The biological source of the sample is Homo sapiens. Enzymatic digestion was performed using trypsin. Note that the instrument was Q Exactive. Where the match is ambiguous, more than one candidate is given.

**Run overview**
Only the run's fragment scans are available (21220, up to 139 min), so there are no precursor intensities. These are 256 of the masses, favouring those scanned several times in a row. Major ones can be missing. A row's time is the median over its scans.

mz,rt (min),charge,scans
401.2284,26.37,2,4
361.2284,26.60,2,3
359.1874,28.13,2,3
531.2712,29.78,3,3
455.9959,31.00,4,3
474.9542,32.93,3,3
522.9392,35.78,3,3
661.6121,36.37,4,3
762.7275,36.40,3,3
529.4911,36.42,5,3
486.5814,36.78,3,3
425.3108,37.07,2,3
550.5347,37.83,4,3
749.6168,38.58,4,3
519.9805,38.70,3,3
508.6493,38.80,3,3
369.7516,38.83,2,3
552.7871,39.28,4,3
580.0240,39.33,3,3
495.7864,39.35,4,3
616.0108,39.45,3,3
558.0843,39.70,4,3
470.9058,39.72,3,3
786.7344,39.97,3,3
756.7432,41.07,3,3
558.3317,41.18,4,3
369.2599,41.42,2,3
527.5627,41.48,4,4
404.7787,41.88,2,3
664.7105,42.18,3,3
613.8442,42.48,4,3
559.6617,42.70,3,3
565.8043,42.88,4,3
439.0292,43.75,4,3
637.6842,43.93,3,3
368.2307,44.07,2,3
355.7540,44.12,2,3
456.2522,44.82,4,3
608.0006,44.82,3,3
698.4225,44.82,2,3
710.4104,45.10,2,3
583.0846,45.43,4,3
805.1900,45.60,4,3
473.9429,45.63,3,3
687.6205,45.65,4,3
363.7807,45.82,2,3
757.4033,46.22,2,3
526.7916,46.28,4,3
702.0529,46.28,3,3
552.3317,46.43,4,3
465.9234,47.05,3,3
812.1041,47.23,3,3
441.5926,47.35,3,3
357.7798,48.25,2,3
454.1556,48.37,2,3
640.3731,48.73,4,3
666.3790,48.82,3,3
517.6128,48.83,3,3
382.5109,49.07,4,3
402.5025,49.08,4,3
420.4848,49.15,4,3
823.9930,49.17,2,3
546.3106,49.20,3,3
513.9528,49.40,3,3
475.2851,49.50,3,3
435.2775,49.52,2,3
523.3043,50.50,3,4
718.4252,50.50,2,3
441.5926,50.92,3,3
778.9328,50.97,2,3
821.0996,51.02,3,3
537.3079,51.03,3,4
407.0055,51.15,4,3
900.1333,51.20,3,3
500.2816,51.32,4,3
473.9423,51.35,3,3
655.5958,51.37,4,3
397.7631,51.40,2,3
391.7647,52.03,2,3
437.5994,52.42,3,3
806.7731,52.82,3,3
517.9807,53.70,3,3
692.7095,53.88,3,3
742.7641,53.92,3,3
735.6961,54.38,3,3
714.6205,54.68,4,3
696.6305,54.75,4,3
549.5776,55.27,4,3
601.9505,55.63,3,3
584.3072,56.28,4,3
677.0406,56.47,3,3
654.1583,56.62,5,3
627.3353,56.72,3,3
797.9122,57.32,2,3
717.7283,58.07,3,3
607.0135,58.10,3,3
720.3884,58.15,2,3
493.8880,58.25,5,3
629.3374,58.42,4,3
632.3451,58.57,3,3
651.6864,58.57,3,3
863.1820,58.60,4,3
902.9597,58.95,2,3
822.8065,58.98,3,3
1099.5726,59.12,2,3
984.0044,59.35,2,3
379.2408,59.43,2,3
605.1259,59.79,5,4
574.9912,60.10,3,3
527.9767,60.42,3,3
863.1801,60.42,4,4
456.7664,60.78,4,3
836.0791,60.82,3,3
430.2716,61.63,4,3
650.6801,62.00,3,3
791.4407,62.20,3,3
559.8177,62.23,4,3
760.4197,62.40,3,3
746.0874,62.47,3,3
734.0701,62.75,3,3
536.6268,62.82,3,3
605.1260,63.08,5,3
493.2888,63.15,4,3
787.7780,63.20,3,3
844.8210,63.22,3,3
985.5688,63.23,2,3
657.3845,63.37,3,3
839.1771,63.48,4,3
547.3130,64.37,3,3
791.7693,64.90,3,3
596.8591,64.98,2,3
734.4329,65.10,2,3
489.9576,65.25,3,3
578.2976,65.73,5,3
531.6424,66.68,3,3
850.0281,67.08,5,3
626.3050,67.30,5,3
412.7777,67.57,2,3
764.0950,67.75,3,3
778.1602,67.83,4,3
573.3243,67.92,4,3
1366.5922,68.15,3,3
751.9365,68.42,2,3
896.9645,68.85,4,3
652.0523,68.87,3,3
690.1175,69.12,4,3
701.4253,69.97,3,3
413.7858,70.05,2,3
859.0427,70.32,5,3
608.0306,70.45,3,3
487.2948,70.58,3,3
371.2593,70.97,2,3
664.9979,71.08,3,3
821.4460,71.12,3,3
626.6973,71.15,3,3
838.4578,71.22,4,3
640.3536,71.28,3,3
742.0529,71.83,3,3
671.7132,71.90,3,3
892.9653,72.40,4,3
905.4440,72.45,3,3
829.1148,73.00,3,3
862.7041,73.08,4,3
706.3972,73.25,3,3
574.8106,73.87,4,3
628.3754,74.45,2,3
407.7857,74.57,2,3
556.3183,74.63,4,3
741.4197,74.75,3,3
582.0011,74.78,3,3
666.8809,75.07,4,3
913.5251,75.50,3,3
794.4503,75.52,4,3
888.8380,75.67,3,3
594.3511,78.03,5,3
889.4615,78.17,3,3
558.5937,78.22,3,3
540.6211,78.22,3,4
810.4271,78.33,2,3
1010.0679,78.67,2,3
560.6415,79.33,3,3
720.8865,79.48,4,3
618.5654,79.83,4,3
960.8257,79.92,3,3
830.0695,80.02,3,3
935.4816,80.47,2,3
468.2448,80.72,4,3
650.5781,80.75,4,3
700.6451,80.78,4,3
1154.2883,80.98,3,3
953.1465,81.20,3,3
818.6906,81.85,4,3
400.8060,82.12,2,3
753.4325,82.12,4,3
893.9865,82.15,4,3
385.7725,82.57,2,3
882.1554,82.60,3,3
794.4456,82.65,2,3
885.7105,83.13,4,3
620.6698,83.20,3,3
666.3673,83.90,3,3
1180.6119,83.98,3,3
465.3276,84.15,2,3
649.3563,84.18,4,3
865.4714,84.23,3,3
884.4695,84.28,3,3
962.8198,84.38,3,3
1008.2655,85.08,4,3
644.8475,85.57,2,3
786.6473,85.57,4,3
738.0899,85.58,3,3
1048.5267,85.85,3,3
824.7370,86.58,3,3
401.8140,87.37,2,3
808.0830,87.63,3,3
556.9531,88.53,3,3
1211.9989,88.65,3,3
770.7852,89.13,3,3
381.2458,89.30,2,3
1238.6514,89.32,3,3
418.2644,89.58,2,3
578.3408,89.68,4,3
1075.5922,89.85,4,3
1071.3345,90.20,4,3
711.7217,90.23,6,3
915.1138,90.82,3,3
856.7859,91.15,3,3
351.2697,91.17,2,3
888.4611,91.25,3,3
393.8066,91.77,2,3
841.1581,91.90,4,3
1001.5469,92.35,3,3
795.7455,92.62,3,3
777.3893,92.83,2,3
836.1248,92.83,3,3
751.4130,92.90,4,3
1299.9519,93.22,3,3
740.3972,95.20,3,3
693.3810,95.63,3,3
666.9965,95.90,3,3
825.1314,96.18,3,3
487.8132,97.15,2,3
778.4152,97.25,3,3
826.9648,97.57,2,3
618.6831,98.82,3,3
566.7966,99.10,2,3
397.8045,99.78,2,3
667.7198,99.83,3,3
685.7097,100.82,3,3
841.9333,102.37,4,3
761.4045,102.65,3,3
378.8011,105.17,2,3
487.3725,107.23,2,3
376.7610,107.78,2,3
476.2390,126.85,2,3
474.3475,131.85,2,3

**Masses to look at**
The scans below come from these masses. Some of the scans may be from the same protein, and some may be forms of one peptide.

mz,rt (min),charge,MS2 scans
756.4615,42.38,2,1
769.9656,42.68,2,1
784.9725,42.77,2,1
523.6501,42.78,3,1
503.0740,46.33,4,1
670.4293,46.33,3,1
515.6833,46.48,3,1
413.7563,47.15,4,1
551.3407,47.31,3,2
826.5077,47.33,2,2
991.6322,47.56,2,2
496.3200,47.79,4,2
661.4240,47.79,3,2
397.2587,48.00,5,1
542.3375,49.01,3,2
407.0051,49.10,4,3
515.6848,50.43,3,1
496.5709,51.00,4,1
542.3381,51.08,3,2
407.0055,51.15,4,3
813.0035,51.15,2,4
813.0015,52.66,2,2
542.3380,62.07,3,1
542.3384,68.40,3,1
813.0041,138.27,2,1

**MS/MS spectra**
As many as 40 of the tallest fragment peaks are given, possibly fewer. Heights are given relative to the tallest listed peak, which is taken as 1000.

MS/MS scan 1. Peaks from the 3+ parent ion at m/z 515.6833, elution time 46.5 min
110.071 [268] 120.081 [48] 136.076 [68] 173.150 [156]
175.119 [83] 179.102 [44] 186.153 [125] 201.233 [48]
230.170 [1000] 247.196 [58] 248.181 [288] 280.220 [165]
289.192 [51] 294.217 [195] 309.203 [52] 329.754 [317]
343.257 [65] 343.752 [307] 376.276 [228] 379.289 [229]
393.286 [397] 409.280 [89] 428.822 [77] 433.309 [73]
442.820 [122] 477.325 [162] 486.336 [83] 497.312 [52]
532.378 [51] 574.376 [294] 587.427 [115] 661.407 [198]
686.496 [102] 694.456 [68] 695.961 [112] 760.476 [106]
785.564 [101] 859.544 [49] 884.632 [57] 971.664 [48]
Top hit: [TMT6plex]-K[TMT6plex]VVVSPTK[TMT6plex] 99%
Identified fragments:
y1 376.276
y2 477.325
y3 574.376
y4 661.407
y5 760.476
y6 859.544
b1 587.427
b1^2 294.217
b2 686.496
b2^2 343.752
b3 785.564
b3^2 393.286
b4 884.632
b4^2 442.820
b5 971.664
b5^2 486.336
cleaved tag 230.170

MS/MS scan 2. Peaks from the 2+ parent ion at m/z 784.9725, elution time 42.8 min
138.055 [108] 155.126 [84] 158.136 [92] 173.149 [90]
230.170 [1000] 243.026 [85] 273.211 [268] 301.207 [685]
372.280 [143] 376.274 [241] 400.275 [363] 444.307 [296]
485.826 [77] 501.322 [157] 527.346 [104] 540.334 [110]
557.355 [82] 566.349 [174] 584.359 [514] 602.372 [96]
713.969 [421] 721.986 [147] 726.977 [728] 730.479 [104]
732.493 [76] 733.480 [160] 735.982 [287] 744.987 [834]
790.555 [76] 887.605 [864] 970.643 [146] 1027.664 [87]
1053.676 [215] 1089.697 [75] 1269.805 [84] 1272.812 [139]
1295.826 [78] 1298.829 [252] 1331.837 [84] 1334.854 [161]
Top hit: [TMT6plex]-AVTT[Phospho]PGK[TMT6plex]K[TMT6plex] 99%
Identified fragments:
y1 376.274
y3 790.555
y4 887.605
y4^2 444.307
b1 301.207
b2 400.275
b3 501.322
y5-98 970.643
y5-98^2 485.826
b4-98 584.359
a1 273.211
a2 372.280
prec-98^2 735.982
cleaved tag 230.170

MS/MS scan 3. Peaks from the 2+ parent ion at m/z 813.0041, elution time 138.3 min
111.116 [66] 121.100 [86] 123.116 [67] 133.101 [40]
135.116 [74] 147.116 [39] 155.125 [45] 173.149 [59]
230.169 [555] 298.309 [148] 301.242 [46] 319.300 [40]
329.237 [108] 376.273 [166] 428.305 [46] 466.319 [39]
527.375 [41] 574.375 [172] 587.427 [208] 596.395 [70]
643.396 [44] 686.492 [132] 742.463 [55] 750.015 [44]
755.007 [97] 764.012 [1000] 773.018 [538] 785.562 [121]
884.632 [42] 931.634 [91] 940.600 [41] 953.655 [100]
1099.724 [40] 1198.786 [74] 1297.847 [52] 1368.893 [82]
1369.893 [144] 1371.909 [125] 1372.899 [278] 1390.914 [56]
Relative to scan 1, this peptide measures about 79.97 Da heavier. The peaks in common include that scan's b1, b2, b3, b4, y1 and y3.
Top hit: [TMT6plex]-K[TMT6plex]VVVS[Phospho]PTK[TMT6plex] 99%
Identified fragments:
y1 376.273
y3 574.375
b1 587.427
b2 686.492
b3 785.562
b4 884.632
y4-98 643.396
y5-98 742.463
y7-98 940.600
b5-98 953.655
prec-98^2 764.012
cleaved tag 230.169

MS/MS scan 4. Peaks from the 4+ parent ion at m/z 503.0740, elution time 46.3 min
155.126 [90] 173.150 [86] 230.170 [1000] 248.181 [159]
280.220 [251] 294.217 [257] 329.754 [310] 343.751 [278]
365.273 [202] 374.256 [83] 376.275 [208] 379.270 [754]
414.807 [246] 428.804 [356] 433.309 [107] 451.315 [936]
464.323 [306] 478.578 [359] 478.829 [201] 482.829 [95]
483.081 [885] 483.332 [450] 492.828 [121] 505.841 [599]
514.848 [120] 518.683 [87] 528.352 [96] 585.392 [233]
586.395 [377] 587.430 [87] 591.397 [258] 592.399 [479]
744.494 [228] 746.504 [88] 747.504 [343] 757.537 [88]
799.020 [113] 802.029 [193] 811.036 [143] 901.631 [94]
Top hit: [TMT6plex]-K[TMT6plex]VAVAT[Phospho]PAK[TMT6plex]K[TMT6plex] 99%
Identified fragments:
y1 376.275
y4 901.631
y4^2 451.315
b1 587.430
b1^2 294.217
b2^2 343.751
b3 757.537
b3^2 379.270
b4^2 428.804
b5^2 464.323
y5-98^2 492.828
y6-98^2 528.352
b6-98^2 505.841
prec-98^4 478.578
cleaved tag 230.170
prec-98^4 13C 478.829

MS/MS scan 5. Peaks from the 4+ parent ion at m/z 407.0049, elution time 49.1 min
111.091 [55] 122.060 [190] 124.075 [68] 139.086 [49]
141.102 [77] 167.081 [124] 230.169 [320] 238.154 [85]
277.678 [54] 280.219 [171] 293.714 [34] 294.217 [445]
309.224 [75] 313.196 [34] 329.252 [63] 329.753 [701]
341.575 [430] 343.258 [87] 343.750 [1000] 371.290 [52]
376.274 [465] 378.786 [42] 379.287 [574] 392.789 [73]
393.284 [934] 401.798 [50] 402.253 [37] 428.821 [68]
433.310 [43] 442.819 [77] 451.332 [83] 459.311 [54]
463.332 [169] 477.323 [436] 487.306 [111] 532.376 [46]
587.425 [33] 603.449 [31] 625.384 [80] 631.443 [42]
Compared with scan 1, the neutral mass is about 79.96 Da heavier. The peaks in common include that scan's b1, b1^2, b2^2, b3^2, b4^2, y1 and y2.
Top hit: [TMT6plex]-K[TMT6plex]VVVS[Phospho]PTK[TMT6plex] 98%
Identified fragments:
y1 376.274
y2 477.323
b1 587.425
b1^2 294.217
b2^2 343.750
b3^2 393.284
b4^2 442.819
y2-18 459.311
cleaved tag 230.169

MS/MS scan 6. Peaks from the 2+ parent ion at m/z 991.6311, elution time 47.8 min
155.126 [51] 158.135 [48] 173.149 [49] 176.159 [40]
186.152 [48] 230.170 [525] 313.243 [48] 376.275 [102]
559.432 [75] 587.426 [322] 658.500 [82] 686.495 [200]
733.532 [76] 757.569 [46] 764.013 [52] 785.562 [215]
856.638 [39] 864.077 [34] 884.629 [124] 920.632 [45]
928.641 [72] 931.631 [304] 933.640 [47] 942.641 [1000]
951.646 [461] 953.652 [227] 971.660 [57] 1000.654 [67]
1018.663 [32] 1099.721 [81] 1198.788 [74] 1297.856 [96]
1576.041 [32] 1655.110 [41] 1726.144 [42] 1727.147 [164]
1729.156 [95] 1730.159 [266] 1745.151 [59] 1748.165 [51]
Compared with scan 3, the neutral mass is about 357.25 Da heavier. Shared peaks include scan 3's b1, b2, b3, b4 and y1. Moved by the same mass: that scan's y3 to 931.631 (y4 here).
Top hit: [TMT6plex]-K[TMT6plex]VVVS[Phospho]PTK[TMT6plex]K[TMT6plex] 95%
Identified fragments:
y1 376.275
y2 733.532
y4 931.631
b1 587.426
b2 686.495
b3 785.562
b4 884.629
y5-98 1000.654
y6-98 1099.721
y7-98 1198.788
y8-98 1297.856
b5-98 953.652
a1 559.432
a2 658.500
a3 757.569
a4 856.638
prec-98^2 942.641
cleaved tag 230.170

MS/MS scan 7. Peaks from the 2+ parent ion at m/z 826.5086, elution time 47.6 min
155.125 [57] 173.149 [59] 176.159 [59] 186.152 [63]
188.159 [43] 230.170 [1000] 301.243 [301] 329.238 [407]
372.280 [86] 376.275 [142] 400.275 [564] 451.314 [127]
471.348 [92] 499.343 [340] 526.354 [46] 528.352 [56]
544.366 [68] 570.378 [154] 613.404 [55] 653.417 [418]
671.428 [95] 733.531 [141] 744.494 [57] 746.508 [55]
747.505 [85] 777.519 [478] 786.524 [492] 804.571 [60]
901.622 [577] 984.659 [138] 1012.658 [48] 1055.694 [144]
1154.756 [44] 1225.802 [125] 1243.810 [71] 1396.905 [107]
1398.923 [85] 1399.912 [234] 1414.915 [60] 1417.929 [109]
Relative to scan 4, the neutral mass is about 357.26 Da lighter. The peaks in common include that scan's y1, y4 and y4^2. Shifted by that mass: that scan's b3 to 400.275 (b2 here).
Top hit: [TMT6plex]-VAVAT[Phospho]PAK[TMT6plex]K[TMT6plex] 99%
Identified fragments:
y1 376.275
y2 733.531
y3 804.571
y4 901.622
y4^2 451.314
b1 329.238
b2 400.275
b3 499.343
b4 570.378
y5-98 984.659
y6-98 1055.694
y6-98^2 528.352
y7-98 1154.756
y8-98 1225.802
y8-98^2 613.404
b5-98 653.417
a1 301.243
a2 372.280
a3 471.348
prec-98^2 777.519
internal-PAK[TMT6plex] 526.354
cleaved tag 230.170

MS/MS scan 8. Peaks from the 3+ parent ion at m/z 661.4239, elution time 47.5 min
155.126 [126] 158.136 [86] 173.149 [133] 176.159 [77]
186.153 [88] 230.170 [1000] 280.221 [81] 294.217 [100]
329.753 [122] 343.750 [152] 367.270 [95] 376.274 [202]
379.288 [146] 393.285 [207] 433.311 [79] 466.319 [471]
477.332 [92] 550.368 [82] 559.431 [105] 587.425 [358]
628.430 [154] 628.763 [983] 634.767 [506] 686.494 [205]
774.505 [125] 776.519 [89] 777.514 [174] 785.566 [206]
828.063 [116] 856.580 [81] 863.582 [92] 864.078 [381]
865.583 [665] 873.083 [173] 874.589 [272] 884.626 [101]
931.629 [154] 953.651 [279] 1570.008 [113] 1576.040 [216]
The same neutral mass as scan 6, in a different charge state and at about the same time. Shared peaks include that scan's b1, b2, b3, b4, y1 and y4.
Top hit: [TMT6plex]-K[TMT6plex]VVVS[Phospho]PTK[TMT6plex]K[TMT6plex] 99%
Identified fragments:
y1 376.274
y2^2 367.270
y4 931.629
y4^2 466.319
b1 587.425
b1^2 294.217
b2 686.494
b2^2 343.750
b3 785.566
b3^2 393.285
b4 884.626
y6-98^2 550.368
b5-98 953.651
b5-98^2 477.332
a1 559.431
prec-98^3 628.763
cleaved tag 230.170

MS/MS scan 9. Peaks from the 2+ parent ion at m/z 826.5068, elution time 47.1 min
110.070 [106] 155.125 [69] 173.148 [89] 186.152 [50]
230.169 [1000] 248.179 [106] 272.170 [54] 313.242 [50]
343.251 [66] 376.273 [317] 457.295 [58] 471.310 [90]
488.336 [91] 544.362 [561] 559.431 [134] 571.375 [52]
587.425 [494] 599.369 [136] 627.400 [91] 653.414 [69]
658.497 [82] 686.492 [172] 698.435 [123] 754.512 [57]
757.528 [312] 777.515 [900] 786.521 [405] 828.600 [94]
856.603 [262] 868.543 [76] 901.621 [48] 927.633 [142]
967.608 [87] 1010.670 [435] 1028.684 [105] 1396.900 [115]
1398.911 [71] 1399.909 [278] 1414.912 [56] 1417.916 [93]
Against scan 4, this peptide measures about 357.27 Da lighter. Shared peaks include that scan's b1, b3 and y1. Shifted by that mass: that scan's y4 to 544.362 (y3 here).
Top hit: [TMT6plex]-K[TMT6plex]VAVAT[Phospho]PAK[TMT6plex] 99%
Identified fragments:
y1 376.273
y3 544.362
b1 587.425
b2 686.492
b3 757.528
b4 856.603
b5 927.633
y4-98 627.400
y5-98 698.435
y7-98 868.543
y8-98 967.608
b6-98 1010.670
a1 559.431
a2 658.497
a4 828.600
prec-98^2 777.515
cleaved tag 230.169

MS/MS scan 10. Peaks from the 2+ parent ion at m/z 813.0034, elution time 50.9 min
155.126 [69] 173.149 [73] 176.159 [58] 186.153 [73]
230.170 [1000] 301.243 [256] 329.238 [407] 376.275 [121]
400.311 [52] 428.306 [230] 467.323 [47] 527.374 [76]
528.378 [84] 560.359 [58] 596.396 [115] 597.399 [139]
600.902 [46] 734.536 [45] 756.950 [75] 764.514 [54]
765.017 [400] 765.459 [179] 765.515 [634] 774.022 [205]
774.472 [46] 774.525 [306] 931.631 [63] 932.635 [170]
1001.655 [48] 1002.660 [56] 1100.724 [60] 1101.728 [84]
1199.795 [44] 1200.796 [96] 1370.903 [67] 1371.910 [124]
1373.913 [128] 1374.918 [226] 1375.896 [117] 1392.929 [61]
Compared with scan 6, the neutral mass is about 357.26 Da lighter. Recurring here: scan 6's y1 and y4. Moved by the same mass: scan 6's b2 to 329.238 (b1 here), b3 to 428.306 (b2 here), b4 to 527.374 (b3 here).
Top hit: [TMT6plex]-VVVS[Phospho]PTK[TMT6plex]K[TMT6plex] 98%
Identified fragments:
y1 376.275
y4 931.631
b1 329.238
b2 428.306
b3 527.374
b4-98 596.396
a1 301.243
a2 400.311
cleaved tag 230.170

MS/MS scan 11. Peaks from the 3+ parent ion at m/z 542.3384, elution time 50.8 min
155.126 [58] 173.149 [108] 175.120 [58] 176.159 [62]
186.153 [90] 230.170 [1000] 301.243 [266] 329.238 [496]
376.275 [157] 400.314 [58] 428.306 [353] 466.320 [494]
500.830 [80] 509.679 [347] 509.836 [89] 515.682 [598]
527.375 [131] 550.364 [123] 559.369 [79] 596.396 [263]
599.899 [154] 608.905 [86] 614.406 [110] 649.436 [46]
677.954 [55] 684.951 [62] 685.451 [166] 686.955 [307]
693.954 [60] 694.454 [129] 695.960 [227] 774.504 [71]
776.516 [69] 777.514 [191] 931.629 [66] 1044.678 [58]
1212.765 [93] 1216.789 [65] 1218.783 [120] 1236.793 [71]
Same neutral mass as scan 10, at another charge and at about the same time. Recurring here: scan 10's b1, b2, b3, y1 and y4.
Top hit: [TMT6plex]-VVVS[Phospho]PTK[TMT6plex]K[TMT6plex] 99%
Identified fragments:
y1 376.275
y4 931.629
y4^2 466.320
b1 329.238
b2 428.306
b3 527.375
y5-98^2 500.830
y6-98^2 550.364
y7-98^2 599.899
b4-98 596.396
a1 301.243
a2 400.314
prec-98^3 509.679
cleaved tag 230.170

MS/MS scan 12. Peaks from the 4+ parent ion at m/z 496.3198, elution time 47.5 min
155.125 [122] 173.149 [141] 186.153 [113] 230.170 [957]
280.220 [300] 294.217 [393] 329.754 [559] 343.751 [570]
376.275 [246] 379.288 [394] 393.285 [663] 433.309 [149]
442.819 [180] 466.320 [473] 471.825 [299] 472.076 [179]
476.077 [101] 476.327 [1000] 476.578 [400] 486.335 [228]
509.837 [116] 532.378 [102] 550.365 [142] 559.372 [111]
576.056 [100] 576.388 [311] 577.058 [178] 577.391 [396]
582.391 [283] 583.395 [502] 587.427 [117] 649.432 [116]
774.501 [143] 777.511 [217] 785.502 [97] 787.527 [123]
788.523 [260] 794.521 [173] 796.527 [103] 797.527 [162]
Same neutral mass as scan 8, in a different charge state and at about the same time. Recurring here: scan 8's b1, b1^2, b2^2, b3^2, y1 and y4^2.
Top hit: [TMT6plex]-K[TMT6plex]VVVS[Phospho]PTK[TMT6plex]K[TMT6plex] 95%
Identified fragments:
y1 376.275
y4^2 466.320
b1 587.427
b1^2 294.217
b2^2 343.751
b3^2 393.285
b4^2 442.819
y6-98^2 550.365
y8-98^2 649.432
prec-98^4 471.825
cleaved tag 230.170
prec-98^4 13C 472.076

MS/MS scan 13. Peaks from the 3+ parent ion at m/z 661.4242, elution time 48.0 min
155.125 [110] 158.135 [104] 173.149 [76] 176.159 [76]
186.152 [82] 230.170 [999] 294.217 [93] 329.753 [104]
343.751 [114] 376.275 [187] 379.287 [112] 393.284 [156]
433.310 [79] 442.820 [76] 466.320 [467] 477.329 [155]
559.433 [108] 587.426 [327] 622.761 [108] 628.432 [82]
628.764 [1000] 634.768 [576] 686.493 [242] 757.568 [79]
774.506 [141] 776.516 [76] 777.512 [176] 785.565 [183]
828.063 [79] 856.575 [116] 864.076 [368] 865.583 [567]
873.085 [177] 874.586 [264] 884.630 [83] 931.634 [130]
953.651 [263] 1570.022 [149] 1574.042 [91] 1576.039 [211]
The same neutral mass as scan 12, in a different charge state. Shared peaks include that scan's b1, b1^2, b2^2, b3^2, b4^2, y1 and y4^2.
Top hit: [TMT6plex]-K[TMT6plex]VVVS[Phospho]PTK[TMT6plex]K[TMT6plex] 99%
Identified fragments:
y1 376.275
y4 931.634
y4^2 466.320
b1 587.426
b1^2 294.217
b2 686.493
b2^2 343.751
b3 785.565
b3^2 393.284
b4 884.630
b4^2 442.820
b5-98 953.651
b5-98^2 477.329
a1 559.433
a3 757.568
prec-98^3 628.764
cleaved tag 230.170

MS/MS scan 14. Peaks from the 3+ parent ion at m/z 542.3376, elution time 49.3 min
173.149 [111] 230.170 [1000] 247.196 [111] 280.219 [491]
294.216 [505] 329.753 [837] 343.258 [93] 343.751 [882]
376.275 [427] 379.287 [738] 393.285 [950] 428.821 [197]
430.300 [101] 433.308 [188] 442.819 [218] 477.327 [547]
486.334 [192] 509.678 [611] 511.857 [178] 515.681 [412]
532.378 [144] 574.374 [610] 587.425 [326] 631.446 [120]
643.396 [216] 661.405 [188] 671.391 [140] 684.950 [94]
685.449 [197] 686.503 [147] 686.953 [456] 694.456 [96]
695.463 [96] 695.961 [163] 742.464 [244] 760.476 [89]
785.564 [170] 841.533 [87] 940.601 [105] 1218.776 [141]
The same neutral mass as scan 5, in a different charge state and at about the same time. Shared peaks include that scan's b1, b1^2, b2^2, b3^2, b4^2, y1 and y2.
Top hit: [TMT6plex]-K[TMT6plex]VVVS[Phospho]PTK[TMT6plex] 99%
Identified fragments:
y1 376.275
y2 477.327
y3 574.374
b1 587.425
b1^2 294.216
b2^2 343.751
b3 785.564
b3^2 393.285
b4^2 442.819
y4-98 643.396
y5-98 742.464
y6-98 841.533
y7-98 940.601
prec-98^3 509.678
cleaved tag 230.170

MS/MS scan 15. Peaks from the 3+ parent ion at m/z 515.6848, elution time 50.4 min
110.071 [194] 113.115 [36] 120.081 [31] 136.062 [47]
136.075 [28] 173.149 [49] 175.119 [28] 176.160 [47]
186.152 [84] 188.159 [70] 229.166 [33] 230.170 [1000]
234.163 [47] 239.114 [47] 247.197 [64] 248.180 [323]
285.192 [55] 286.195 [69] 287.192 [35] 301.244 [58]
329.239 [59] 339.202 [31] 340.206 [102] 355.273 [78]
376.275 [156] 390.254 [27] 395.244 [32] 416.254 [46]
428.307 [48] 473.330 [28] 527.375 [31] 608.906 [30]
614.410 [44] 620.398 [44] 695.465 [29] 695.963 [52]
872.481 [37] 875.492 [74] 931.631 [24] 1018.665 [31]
Relative to scan 10, the neutral mass is about 79.96 Da lighter. Recurring here: that scan's b1, b2, b3, y1 and y4.
Top hit: [TMT6plex]-VVVSPTK[TMT6plex]K[TMT6plex] 90%
Identified fragments:
y1 376.275
y4 931.631
y5 1018.665
y7^2 608.906
b1 329.239
b2 428.307
b3 527.375
b4 614.410
a1 301.244
cleaved tag 230.170

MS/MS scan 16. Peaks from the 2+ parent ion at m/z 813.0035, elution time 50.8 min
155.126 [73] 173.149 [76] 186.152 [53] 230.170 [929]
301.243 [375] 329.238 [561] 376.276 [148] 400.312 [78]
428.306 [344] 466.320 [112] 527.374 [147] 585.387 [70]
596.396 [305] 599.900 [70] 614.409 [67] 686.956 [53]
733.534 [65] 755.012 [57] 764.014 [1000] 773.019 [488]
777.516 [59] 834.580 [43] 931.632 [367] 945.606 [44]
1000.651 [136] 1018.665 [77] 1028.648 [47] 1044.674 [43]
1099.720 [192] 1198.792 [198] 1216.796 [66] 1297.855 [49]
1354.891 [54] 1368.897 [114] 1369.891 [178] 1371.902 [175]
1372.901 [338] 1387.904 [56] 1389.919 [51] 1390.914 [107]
Same precursor as scan 10 and at about the same time. Recurring here: that scan's b1, b2, b3, y1 and y4.
Top hit: [TMT6plex]-VVVS[Phospho]PTK[TMT6plex]K[TMT6plex] 99%
Identified fragments:
y1 376.276
y2 733.534
y3 834.580
y4 931.632
y4^2 466.320
b1 329.238
b2 428.306
b3 527.374
y5-98 1000.651
y6-98 1099.720
y7-98 1198.792
y7-98^2 599.900
b4-98 596.396
a1 301.243
a2 400.312
prec-98^2 764.014
cleaved tag 230.170

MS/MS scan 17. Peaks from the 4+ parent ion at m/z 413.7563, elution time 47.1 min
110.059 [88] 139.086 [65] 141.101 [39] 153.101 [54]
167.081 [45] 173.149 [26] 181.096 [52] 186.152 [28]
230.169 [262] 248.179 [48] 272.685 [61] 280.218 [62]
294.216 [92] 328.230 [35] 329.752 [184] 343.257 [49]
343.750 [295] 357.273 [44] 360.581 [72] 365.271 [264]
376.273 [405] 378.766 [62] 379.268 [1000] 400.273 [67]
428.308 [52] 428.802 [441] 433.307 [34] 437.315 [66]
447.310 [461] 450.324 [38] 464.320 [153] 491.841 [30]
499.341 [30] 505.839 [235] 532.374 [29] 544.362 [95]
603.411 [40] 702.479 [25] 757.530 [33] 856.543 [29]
The same neutral mass as scan 9, at another charge and at about the same time. Shared peaks include scan 9's b3, y1 and y3.
Top hit: [TMT6plex]-K[TMT6plex]VAVAT[Phospho]PAK[TMT6plex] 99%
Identified fragments:
y1 376.273
y2 447.310
y3 544.362
y3^2 272.685
b1^2 294.216
b2^2 343.750
b3 757.530
b3^2 379.268
b4^2 428.802
b5^2 464.320
b6-98^2 505.839
cleaved tag 230.169

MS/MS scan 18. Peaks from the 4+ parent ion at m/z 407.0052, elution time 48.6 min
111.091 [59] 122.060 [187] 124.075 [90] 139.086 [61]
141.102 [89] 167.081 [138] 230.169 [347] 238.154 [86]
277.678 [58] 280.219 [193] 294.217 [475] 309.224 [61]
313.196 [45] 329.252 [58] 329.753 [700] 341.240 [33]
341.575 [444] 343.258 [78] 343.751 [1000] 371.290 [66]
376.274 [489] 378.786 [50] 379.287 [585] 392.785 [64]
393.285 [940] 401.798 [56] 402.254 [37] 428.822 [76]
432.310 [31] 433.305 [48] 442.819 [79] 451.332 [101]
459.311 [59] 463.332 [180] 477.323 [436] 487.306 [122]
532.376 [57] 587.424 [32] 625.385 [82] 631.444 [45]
Same neutral mass as scan 14, at another charge. Shared peaks include scan 14's b1, b1^2, b2^2, b3^2, b4^2, y1 and y2.
Top hit: [TMT6plex]-K[TMT6plex]VVVS[Phospho]PTK[TMT6plex] 98%
Identified fragments:
y1 376.274
y2 477.323
b1 587.424
b1^2 294.217
b2^2 343.751
b3^2 393.285
b4^2 442.819
y2-18 459.311
cleaved tag 230.169

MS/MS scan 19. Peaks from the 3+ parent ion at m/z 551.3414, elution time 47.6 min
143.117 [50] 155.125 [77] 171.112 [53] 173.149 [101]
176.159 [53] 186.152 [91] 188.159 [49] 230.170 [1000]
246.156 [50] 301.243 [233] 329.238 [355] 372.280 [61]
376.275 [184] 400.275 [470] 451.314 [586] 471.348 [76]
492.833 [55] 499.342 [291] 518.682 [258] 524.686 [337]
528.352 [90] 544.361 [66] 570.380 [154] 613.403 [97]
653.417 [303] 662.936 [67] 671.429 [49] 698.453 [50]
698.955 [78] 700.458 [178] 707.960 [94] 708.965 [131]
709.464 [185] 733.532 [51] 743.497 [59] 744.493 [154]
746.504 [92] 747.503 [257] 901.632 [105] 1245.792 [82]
Same neutral mass as scan 7, at another charge and at about the same time. The peaks in common include scan 7's b1, b2, b3, b4, y1, y2 and y4^2.
Top hit: [TMT6plex]-VAVAT[Phospho]PAK[TMT6plex]K[TMT6plex] 99%
Identified fragments:
y1 376.275
y2 733.532
y4^2 451.314
b1 329.238
b2 400.275
b3 499.342
b4 570.380
y5-98^2 492.833
y6-98^2 528.352
y8-98^2 613.403
b5-98 653.417
a1 301.243
a2 372.280
a3 471.348
prec-98^3 518.682
internal-AV-28 143.117
internal-AV 171.112
cleaved tag 230.170

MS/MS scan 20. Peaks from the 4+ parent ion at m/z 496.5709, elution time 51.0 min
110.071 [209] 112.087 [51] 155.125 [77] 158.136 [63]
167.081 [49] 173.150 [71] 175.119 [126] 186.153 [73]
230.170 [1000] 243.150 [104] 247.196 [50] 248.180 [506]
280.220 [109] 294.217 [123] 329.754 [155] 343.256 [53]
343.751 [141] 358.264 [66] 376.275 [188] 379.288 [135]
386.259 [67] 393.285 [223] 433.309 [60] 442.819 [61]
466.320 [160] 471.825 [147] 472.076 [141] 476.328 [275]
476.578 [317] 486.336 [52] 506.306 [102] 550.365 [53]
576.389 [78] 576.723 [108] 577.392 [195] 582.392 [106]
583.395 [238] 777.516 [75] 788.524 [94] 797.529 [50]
Top hit: [TMT6plex]-K[TMT6plex]VVVS[Phospho]PTK[TMT6plex]K[TMT6plex] isolated at M+1 75%; or [TMT6plex]-K[TMT6plex]VVVSPT[Phospho]K[TMT6plex]K[TMT6plex] isolated at M+1 20%
The fragments leave the site open.
Identified fragments for the first candidate:
y1 376.275
y4^2 466.320
b1^2 294.217
b2^2 343.751
b3^2 393.285
b4^2 442.819
y1-18 358.264
y6-98^2 550.365
prec-98^4 471.825
cleaved tag 230.170
prec-98^4 13C 472.076

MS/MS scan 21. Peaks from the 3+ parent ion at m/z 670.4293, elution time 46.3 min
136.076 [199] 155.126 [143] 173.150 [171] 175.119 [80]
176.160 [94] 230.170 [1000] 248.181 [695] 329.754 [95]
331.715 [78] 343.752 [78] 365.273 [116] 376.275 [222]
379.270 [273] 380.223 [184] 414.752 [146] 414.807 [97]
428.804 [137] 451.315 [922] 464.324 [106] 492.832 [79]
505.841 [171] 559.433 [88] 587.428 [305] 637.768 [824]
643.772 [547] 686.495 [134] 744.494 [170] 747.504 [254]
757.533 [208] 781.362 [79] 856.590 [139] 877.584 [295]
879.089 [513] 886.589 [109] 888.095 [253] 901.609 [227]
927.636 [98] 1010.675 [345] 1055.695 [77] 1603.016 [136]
The same neutral mass as scan 4, at another charge and at about the same time. Shared peaks include scan 4's b1, b2^2, b3, b3^2, b4^2, b5^2, y1 and y4^2.
Top hit: [TMT6plex]-K[TMT6plex]VAVAT[Phospho]PAK[TMT6plex]K[TMT6plex] 99%
Identified fragments:
y1 376.275
y4^2 451.315
b1 587.428
b2 686.495
b2^2 343.752
b3 757.533
b3^2 379.270
b4^2 428.804
b5 927.636
b5^2 464.324
y5-98^2 492.832
y6-98 1055.695
b6-98 1010.675
b6-98^2 505.841
a1 559.433
prec-98^3 637.768
cleaved tag 230.170

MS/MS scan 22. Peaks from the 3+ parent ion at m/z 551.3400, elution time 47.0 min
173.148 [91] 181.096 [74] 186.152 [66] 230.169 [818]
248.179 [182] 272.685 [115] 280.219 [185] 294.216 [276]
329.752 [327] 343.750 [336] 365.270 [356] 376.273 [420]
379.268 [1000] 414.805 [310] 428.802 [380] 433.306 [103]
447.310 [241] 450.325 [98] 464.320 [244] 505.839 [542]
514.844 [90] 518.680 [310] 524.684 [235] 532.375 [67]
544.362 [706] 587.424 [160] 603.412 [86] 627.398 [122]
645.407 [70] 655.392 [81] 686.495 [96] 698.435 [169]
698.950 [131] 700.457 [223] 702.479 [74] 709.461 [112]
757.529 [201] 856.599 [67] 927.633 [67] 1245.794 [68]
The same neutral mass as scan 9, in a different charge state and at about the same time. The peaks in common include scan 9's b1, b2, b3, b4, b5, y1 and y3.
Top hit: [TMT6plex]-K[TMT6plex]VAVAT[Phospho]PAK[TMT6plex] 99%
Identified fragments:
y1 376.273
y2 447.310
y3 544.362
y3^2 272.685
b1 587.424
b1^2 294.216
b2 686.495
b2^2 343.750
b3 757.529
b3^2 379.268
b4 856.599
b4^2 428.802
b5 927.633
b5^2 464.320
y4-98 627.398
y5-98 698.435
b6-98^2 505.839
prec-98^3 518.680
cleaved tag 230.169

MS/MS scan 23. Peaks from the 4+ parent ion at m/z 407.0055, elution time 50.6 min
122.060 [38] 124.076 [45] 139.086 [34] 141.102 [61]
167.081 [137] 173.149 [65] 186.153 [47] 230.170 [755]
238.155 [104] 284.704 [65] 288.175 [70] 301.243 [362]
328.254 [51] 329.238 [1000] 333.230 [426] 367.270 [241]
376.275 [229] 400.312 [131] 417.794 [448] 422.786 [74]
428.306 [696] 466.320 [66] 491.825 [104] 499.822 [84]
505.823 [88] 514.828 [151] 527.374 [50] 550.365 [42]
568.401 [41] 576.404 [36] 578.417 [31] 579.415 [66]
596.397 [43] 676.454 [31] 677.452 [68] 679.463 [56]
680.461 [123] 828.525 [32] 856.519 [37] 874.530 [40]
The same neutral mass as scan 16, in a different charge state and at about the same time. Recurring here: that scan's b1, b2, b3, y1 and y4^2.
Top hit: [TMT6plex]-VVVS[Phospho]PTK[TMT6plex]K[TMT6plex] 99%
Identified fragments:
y1 376.275
y2^2 367.270
y3^2 417.794
y4^2 466.320
b1 329.238
b2 428.306
b3 527.374
y6-98^2 550.365
b4-98 596.397
a1 301.243
a2 400.312
cleaved tag 230.170

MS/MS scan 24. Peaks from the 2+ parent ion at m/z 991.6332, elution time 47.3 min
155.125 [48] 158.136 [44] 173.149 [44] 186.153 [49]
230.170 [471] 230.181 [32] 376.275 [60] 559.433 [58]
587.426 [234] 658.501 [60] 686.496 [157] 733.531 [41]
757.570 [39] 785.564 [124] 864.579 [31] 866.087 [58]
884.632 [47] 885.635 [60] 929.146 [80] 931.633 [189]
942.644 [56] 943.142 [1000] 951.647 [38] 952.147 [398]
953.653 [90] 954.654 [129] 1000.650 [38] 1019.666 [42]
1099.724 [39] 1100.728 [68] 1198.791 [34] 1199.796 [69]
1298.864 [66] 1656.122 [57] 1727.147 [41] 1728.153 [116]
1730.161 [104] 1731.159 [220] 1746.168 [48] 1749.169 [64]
Same neutral mass as scan 13, in a different charge state. Shared peaks include that scan's b1, b2, b3, b4, y1 and y4.
Top hit: [TMT6plex]-K[TMT6plex]VVVS[Phospho]PTK[TMT6plex]K[TMT6plex] 99%
Identified fragments:
y1 376.275
y2 733.531
y4 931.633
b1 587.426
b2 686.496
b3 785.564
b4 884.632
y5-98 1000.650
y6-98 1099.724
y7-98 1198.791
b5-98 953.653
a1 559.433
a2 658.501
a3 757.570
prec-98^2 942.644
cleaved tag 230.170

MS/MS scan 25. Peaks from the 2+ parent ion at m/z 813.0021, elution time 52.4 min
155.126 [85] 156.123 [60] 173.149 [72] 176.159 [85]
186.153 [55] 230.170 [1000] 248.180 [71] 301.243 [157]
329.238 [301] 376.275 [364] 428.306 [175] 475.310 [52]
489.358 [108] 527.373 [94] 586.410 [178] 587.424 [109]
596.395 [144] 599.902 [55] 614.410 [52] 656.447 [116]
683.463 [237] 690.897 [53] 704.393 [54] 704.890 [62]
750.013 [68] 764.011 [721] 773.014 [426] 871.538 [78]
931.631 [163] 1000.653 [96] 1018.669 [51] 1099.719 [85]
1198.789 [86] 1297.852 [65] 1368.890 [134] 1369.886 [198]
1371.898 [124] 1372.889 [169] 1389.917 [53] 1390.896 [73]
Same precursor as scan 10. Shared peaks include scan 10's b1, b2, b3, y1 and y4.
Top hit: [TMT6plex]-VVVS[Phospho]PTK[TMT6plex]K[TMT6plex] 98%
Identified fragments:
y1 376.275
y4 931.631
b1 329.238
b2 428.306
b3 527.373
y5-98 1000.653
y6-98 1099.719
y7-98 1198.789
y7-98^2 599.902
b4-98 596.395
a1 301.243
prec-98^2 764.011
cleaved tag 230.170

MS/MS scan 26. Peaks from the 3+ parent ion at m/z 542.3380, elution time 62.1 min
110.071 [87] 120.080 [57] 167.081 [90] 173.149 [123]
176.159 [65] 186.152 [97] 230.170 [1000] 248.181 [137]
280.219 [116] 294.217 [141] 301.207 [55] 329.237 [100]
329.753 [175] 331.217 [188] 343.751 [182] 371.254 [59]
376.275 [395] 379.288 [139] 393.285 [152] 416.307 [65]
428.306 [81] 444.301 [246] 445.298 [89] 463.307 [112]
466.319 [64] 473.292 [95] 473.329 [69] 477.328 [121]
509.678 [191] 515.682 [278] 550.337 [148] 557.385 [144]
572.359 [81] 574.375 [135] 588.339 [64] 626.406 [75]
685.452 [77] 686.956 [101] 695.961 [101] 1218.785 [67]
The same neutral mass as scan 18, in a different charge state, but 13 min later. Shared peaks include scan 18's b1^2, b2^2, b3^2 and y1.
Top hit: [TMT6plex]-K[TMT6plex]VVVS[Phospho]PTK[TMT6plex] 98%
Identified fragments:
y1 376.275
y3 574.375
b1^2 294.217
b2^2 343.751
b3^2 393.285
prec-98^3 509.678
cleaved tag 230.170

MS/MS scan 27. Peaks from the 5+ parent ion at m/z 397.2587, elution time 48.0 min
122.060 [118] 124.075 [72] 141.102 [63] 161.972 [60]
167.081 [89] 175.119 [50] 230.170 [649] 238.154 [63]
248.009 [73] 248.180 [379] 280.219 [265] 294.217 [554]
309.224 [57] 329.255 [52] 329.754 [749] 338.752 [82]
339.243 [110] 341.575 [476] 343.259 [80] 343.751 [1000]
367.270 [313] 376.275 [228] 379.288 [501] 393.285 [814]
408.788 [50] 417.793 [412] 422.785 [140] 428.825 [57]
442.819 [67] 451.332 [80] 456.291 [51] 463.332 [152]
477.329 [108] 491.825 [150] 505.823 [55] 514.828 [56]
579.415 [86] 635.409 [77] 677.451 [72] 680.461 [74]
The same neutral mass as scan 13, at another charge and at about the same time. Shared peaks include that scan's b1^2, b2^2, b3^2, b4^2 and y1.
Top hit: [TMT6plex]-K[TMT6plex]VVVS[Phospho]PTK[TMT6plex]K[TMT6plex] 95%
Identified fragments:
y1 376.275
y2^2 367.270
y3^2 417.793
b1^2 294.217
b2^2 343.751
b3^2 393.285
b4^2 442.819
y3-18^2 408.788
b5-98^2 477.329
cleaved tag 230.170

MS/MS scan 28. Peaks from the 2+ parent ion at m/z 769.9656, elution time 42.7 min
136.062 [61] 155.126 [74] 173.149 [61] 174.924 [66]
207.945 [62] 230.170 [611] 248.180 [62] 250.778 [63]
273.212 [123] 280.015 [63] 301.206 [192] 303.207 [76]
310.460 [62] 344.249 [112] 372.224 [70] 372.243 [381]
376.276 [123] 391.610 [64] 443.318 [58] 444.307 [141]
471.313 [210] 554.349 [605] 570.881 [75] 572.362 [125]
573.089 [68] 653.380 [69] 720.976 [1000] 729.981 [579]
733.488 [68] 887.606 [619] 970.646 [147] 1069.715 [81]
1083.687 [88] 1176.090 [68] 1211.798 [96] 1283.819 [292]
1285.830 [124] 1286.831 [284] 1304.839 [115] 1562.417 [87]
Top hit: [TMT6plex]-AAVT[Phospho]PGK[TMT6plex]K[TMT6plex] 99%
Identified fragments:
y1 376.276
y4 887.606
y4^2 444.307
b1 301.206
b2 372.243
b3 471.313
y5-98 970.646
y6-98 1069.715
y7-98^2 570.881
b4-98 554.349
a1 273.212
a2 344.249
a3 443.318
prec-98^2 720.976
cleaved tag 230.170

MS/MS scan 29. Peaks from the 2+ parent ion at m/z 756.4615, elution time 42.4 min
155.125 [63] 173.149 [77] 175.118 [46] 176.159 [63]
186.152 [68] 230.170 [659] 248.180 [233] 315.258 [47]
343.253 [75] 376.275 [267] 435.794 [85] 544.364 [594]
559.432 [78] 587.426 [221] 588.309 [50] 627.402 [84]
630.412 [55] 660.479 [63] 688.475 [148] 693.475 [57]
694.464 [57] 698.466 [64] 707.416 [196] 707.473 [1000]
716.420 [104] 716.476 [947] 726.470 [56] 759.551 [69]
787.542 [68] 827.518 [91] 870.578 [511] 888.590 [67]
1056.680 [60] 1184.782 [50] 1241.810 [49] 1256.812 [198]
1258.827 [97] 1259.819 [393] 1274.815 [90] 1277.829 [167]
Top hit: [TMT6plex]-K[TMT6plex]TVT[Phospho]PAK[TMT6plex] 99%
Identified fragments:
y1 376.275
y3 544.364
b1 587.426
b2 688.475
b3 787.542
y4-98 627.402
y5-98 726.470
y6-98 827.518
b4-98 870.578
b4-98^2 435.794
a1 559.432
a2 660.479
a3 759.551
prec-98^2 707.473
cleaved tag 230.170

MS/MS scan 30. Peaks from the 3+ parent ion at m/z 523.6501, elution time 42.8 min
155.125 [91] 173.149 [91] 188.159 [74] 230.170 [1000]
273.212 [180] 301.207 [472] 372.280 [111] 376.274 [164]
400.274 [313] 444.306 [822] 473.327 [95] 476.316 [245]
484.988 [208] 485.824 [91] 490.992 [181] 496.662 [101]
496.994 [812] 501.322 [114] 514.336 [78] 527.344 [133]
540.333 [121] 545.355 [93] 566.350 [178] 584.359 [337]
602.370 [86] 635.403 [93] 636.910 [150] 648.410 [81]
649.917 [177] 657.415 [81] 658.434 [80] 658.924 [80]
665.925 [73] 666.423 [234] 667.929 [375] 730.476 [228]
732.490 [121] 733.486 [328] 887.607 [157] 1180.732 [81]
Same neutral mass as scan 2, at another charge and at about the same time. The peaks in common include scan 2's b1, b2, b3, y1, y4 and y4^2.
Top hit: [TMT6plex]-AVTT[Phospho]PGK[TMT6plex]K[TMT6plex] 99%
Identified fragments:
y1 376.274
y4 887.607
y4^2 444.306
b1 301.207
b2 400.274
b3 501.322
y5-98^2 485.824
b4-98 584.359
a1 273.212
a2 372.280
a3 473.327
prec-98^3 490.992
cleaved tag 230.170

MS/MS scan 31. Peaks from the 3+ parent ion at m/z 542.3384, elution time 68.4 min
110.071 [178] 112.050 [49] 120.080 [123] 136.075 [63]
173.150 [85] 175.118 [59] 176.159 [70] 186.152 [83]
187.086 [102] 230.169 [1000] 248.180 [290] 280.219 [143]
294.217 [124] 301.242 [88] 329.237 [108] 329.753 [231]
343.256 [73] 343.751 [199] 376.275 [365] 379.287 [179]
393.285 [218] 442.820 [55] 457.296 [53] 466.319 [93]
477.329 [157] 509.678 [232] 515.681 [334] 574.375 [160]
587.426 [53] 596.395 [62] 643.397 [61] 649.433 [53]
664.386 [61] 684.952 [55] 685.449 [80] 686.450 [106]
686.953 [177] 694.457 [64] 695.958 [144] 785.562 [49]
The same neutral mass as scan 3, in a different charge state, but 70 min earlier. Recurring here: scan 3's b1, b3, y1 and y3.
Top hit: [TMT6plex]-K[TMT6plex]VVVS[Phospho]PTK[TMT6plex] 99%
Identified fragments:
y1 376.275
y3 574.375
b1 587.426
b1^2 294.217
b2^2 343.751
b3 785.562
b3^2 393.285
b4^2 442.820
y4-98 643.397
prec-98^3 509.678
cleaved tag 230.169

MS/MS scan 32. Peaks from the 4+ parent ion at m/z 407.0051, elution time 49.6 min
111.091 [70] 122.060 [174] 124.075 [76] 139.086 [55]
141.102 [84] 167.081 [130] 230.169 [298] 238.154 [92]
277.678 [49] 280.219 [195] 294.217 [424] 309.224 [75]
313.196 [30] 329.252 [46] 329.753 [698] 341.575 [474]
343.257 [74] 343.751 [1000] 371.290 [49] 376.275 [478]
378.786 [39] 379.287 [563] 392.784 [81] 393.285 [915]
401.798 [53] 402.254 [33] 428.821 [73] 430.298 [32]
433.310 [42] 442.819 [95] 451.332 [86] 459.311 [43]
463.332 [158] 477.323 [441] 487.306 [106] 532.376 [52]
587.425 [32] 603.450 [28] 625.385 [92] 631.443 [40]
Same neutral mass as scan 14, in a different charge state and at about the same time. The peaks in common include that scan's b1, b1^2, b2^2, b3^2, b4^2, y1 and y2.
Top hit: [TMT6plex]-K[TMT6plex]VVVS[Phospho]PTK[TMT6plex] 98%
Identified fragments:
y1 376.275
y2 477.323
b1 587.425
b1^2 294.217
b2^2 343.751
b3^2 393.285
b4^2 442.819
y2-18 459.311
cleaved tag 230.169

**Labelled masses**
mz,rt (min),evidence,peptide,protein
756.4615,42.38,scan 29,[TMT6plex]-K[TMT6plex]TVT[Phospho]PAK[TMT6plex],NCL
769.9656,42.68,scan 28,[TMT6plex]-AAVT[Phospho]PGK[TMT6plex]K[TMT6plex],NCL
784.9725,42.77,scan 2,[TMT6plex]-AVTT[Phospho]PGK[TMT6plex]K[TMT6plex],NCL
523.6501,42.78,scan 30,[TMT6plex]-AVTT[Phospho]PGK[TMT6plex]K[TMT6plex],NCL
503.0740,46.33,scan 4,[TMT6plex]-K[TMT6plex]VAVAT[Phospho]PAK[TMT6plex]K[TMT6plex],NCL
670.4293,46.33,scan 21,[TMT6plex]-K[TMT6plex]VAVAT[Phospho]PAK[TMT6plex]K[TMT6plex],NCL
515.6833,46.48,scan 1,[TMT6plex]-K[TMT6plex]VVVSPTK[TMT6plex],NCL
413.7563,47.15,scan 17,[TMT6plex]-K[TMT6plex]VAVAT[Phospho]PAK[TMT6plex],NCL
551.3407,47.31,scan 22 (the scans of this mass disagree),[TMT6plex]-K[TMT6plex]VAVAT[Phospho]PAK[TMT6plex],NCL
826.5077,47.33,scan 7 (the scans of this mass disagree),[TMT6plex]-VAVAT[Phospho]PAK[TMT6plex]K[TMT6plex],NCL
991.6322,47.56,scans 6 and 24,[TMT6plex]-K[TMT6plex]VVVS[Phospho]PTK[TMT6plex]K[TMT6plex],NCL
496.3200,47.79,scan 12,[TMT6plex]-K[TMT6plex]VVVS[Phospho]PTK[TMT6plex]K[TMT6plex],NCL
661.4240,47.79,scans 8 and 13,[TMT6plex]-K[TMT6plex]VVVS[Phospho]PTK[TMT6plex]K[TMT6plex],NCL
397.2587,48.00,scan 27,[TMT6plex]-K[TMT6plex]VVVS[Phospho]PTK[TMT6plex]K[TMT6plex],NCL
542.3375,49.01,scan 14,[TMT6plex]-K[TMT6plex]VVVS[Phospho]PTK[TMT6plex],NCL
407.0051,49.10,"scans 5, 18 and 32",[TMT6plex]-K[TMT6plex]VVVS[Phospho]PTK[TMT6plex],NCL
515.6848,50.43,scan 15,[TMT6plex]-VVVSPTK[TMT6plex]K[TMT6plex],NCL
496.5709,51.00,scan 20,[TMT6plex]-K[TMT6plex]VVVS[Phospho]PTK[TMT6plex]K[TMT6plex] isolated at M+1 (site uncertain),NCL
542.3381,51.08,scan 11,[TMT6plex]-VVVS[Phospho]PTK[TMT6plex]K[TMT6plex],NCL
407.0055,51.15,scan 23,[TMT6plex]-VVVS[Phospho]PTK[TMT6plex]K[TMT6plex],NCL
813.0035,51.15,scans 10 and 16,[TMT6plex]-VVVS[Phospho]PTK[TMT6plex]K[TMT6plex],NCL
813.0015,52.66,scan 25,[TMT6plex]-VVVS[Phospho]PTK[TMT6plex]K[TMT6plex],NCL
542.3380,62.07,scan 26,[TMT6plex]-K[TMT6plex]VVVS[Phospho]PTK[TMT6plex],NCL
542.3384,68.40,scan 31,[TMT6plex]-K[TMT6plex]VVVS[Phospho]PTK[TMT6plex],NCL
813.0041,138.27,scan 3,[TMT6plex]-K[TMT6plex]VVVS[Phospho]PTK[TMT6plex],NCL

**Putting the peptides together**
- Scans 1, 2, 3, 4, 5, 6, 7, 8, 9, 10, 11, 12, 13, 14, 15, 16, 17, 18, 19, 20, 21, 22, 23, 24, 25, 26, 27, 28, 29, 30, 31 and 32: 9 peptides of Nucleolin (NCL, P19338). These scans cover residues 63-88 and 96-110 of its 710 residues.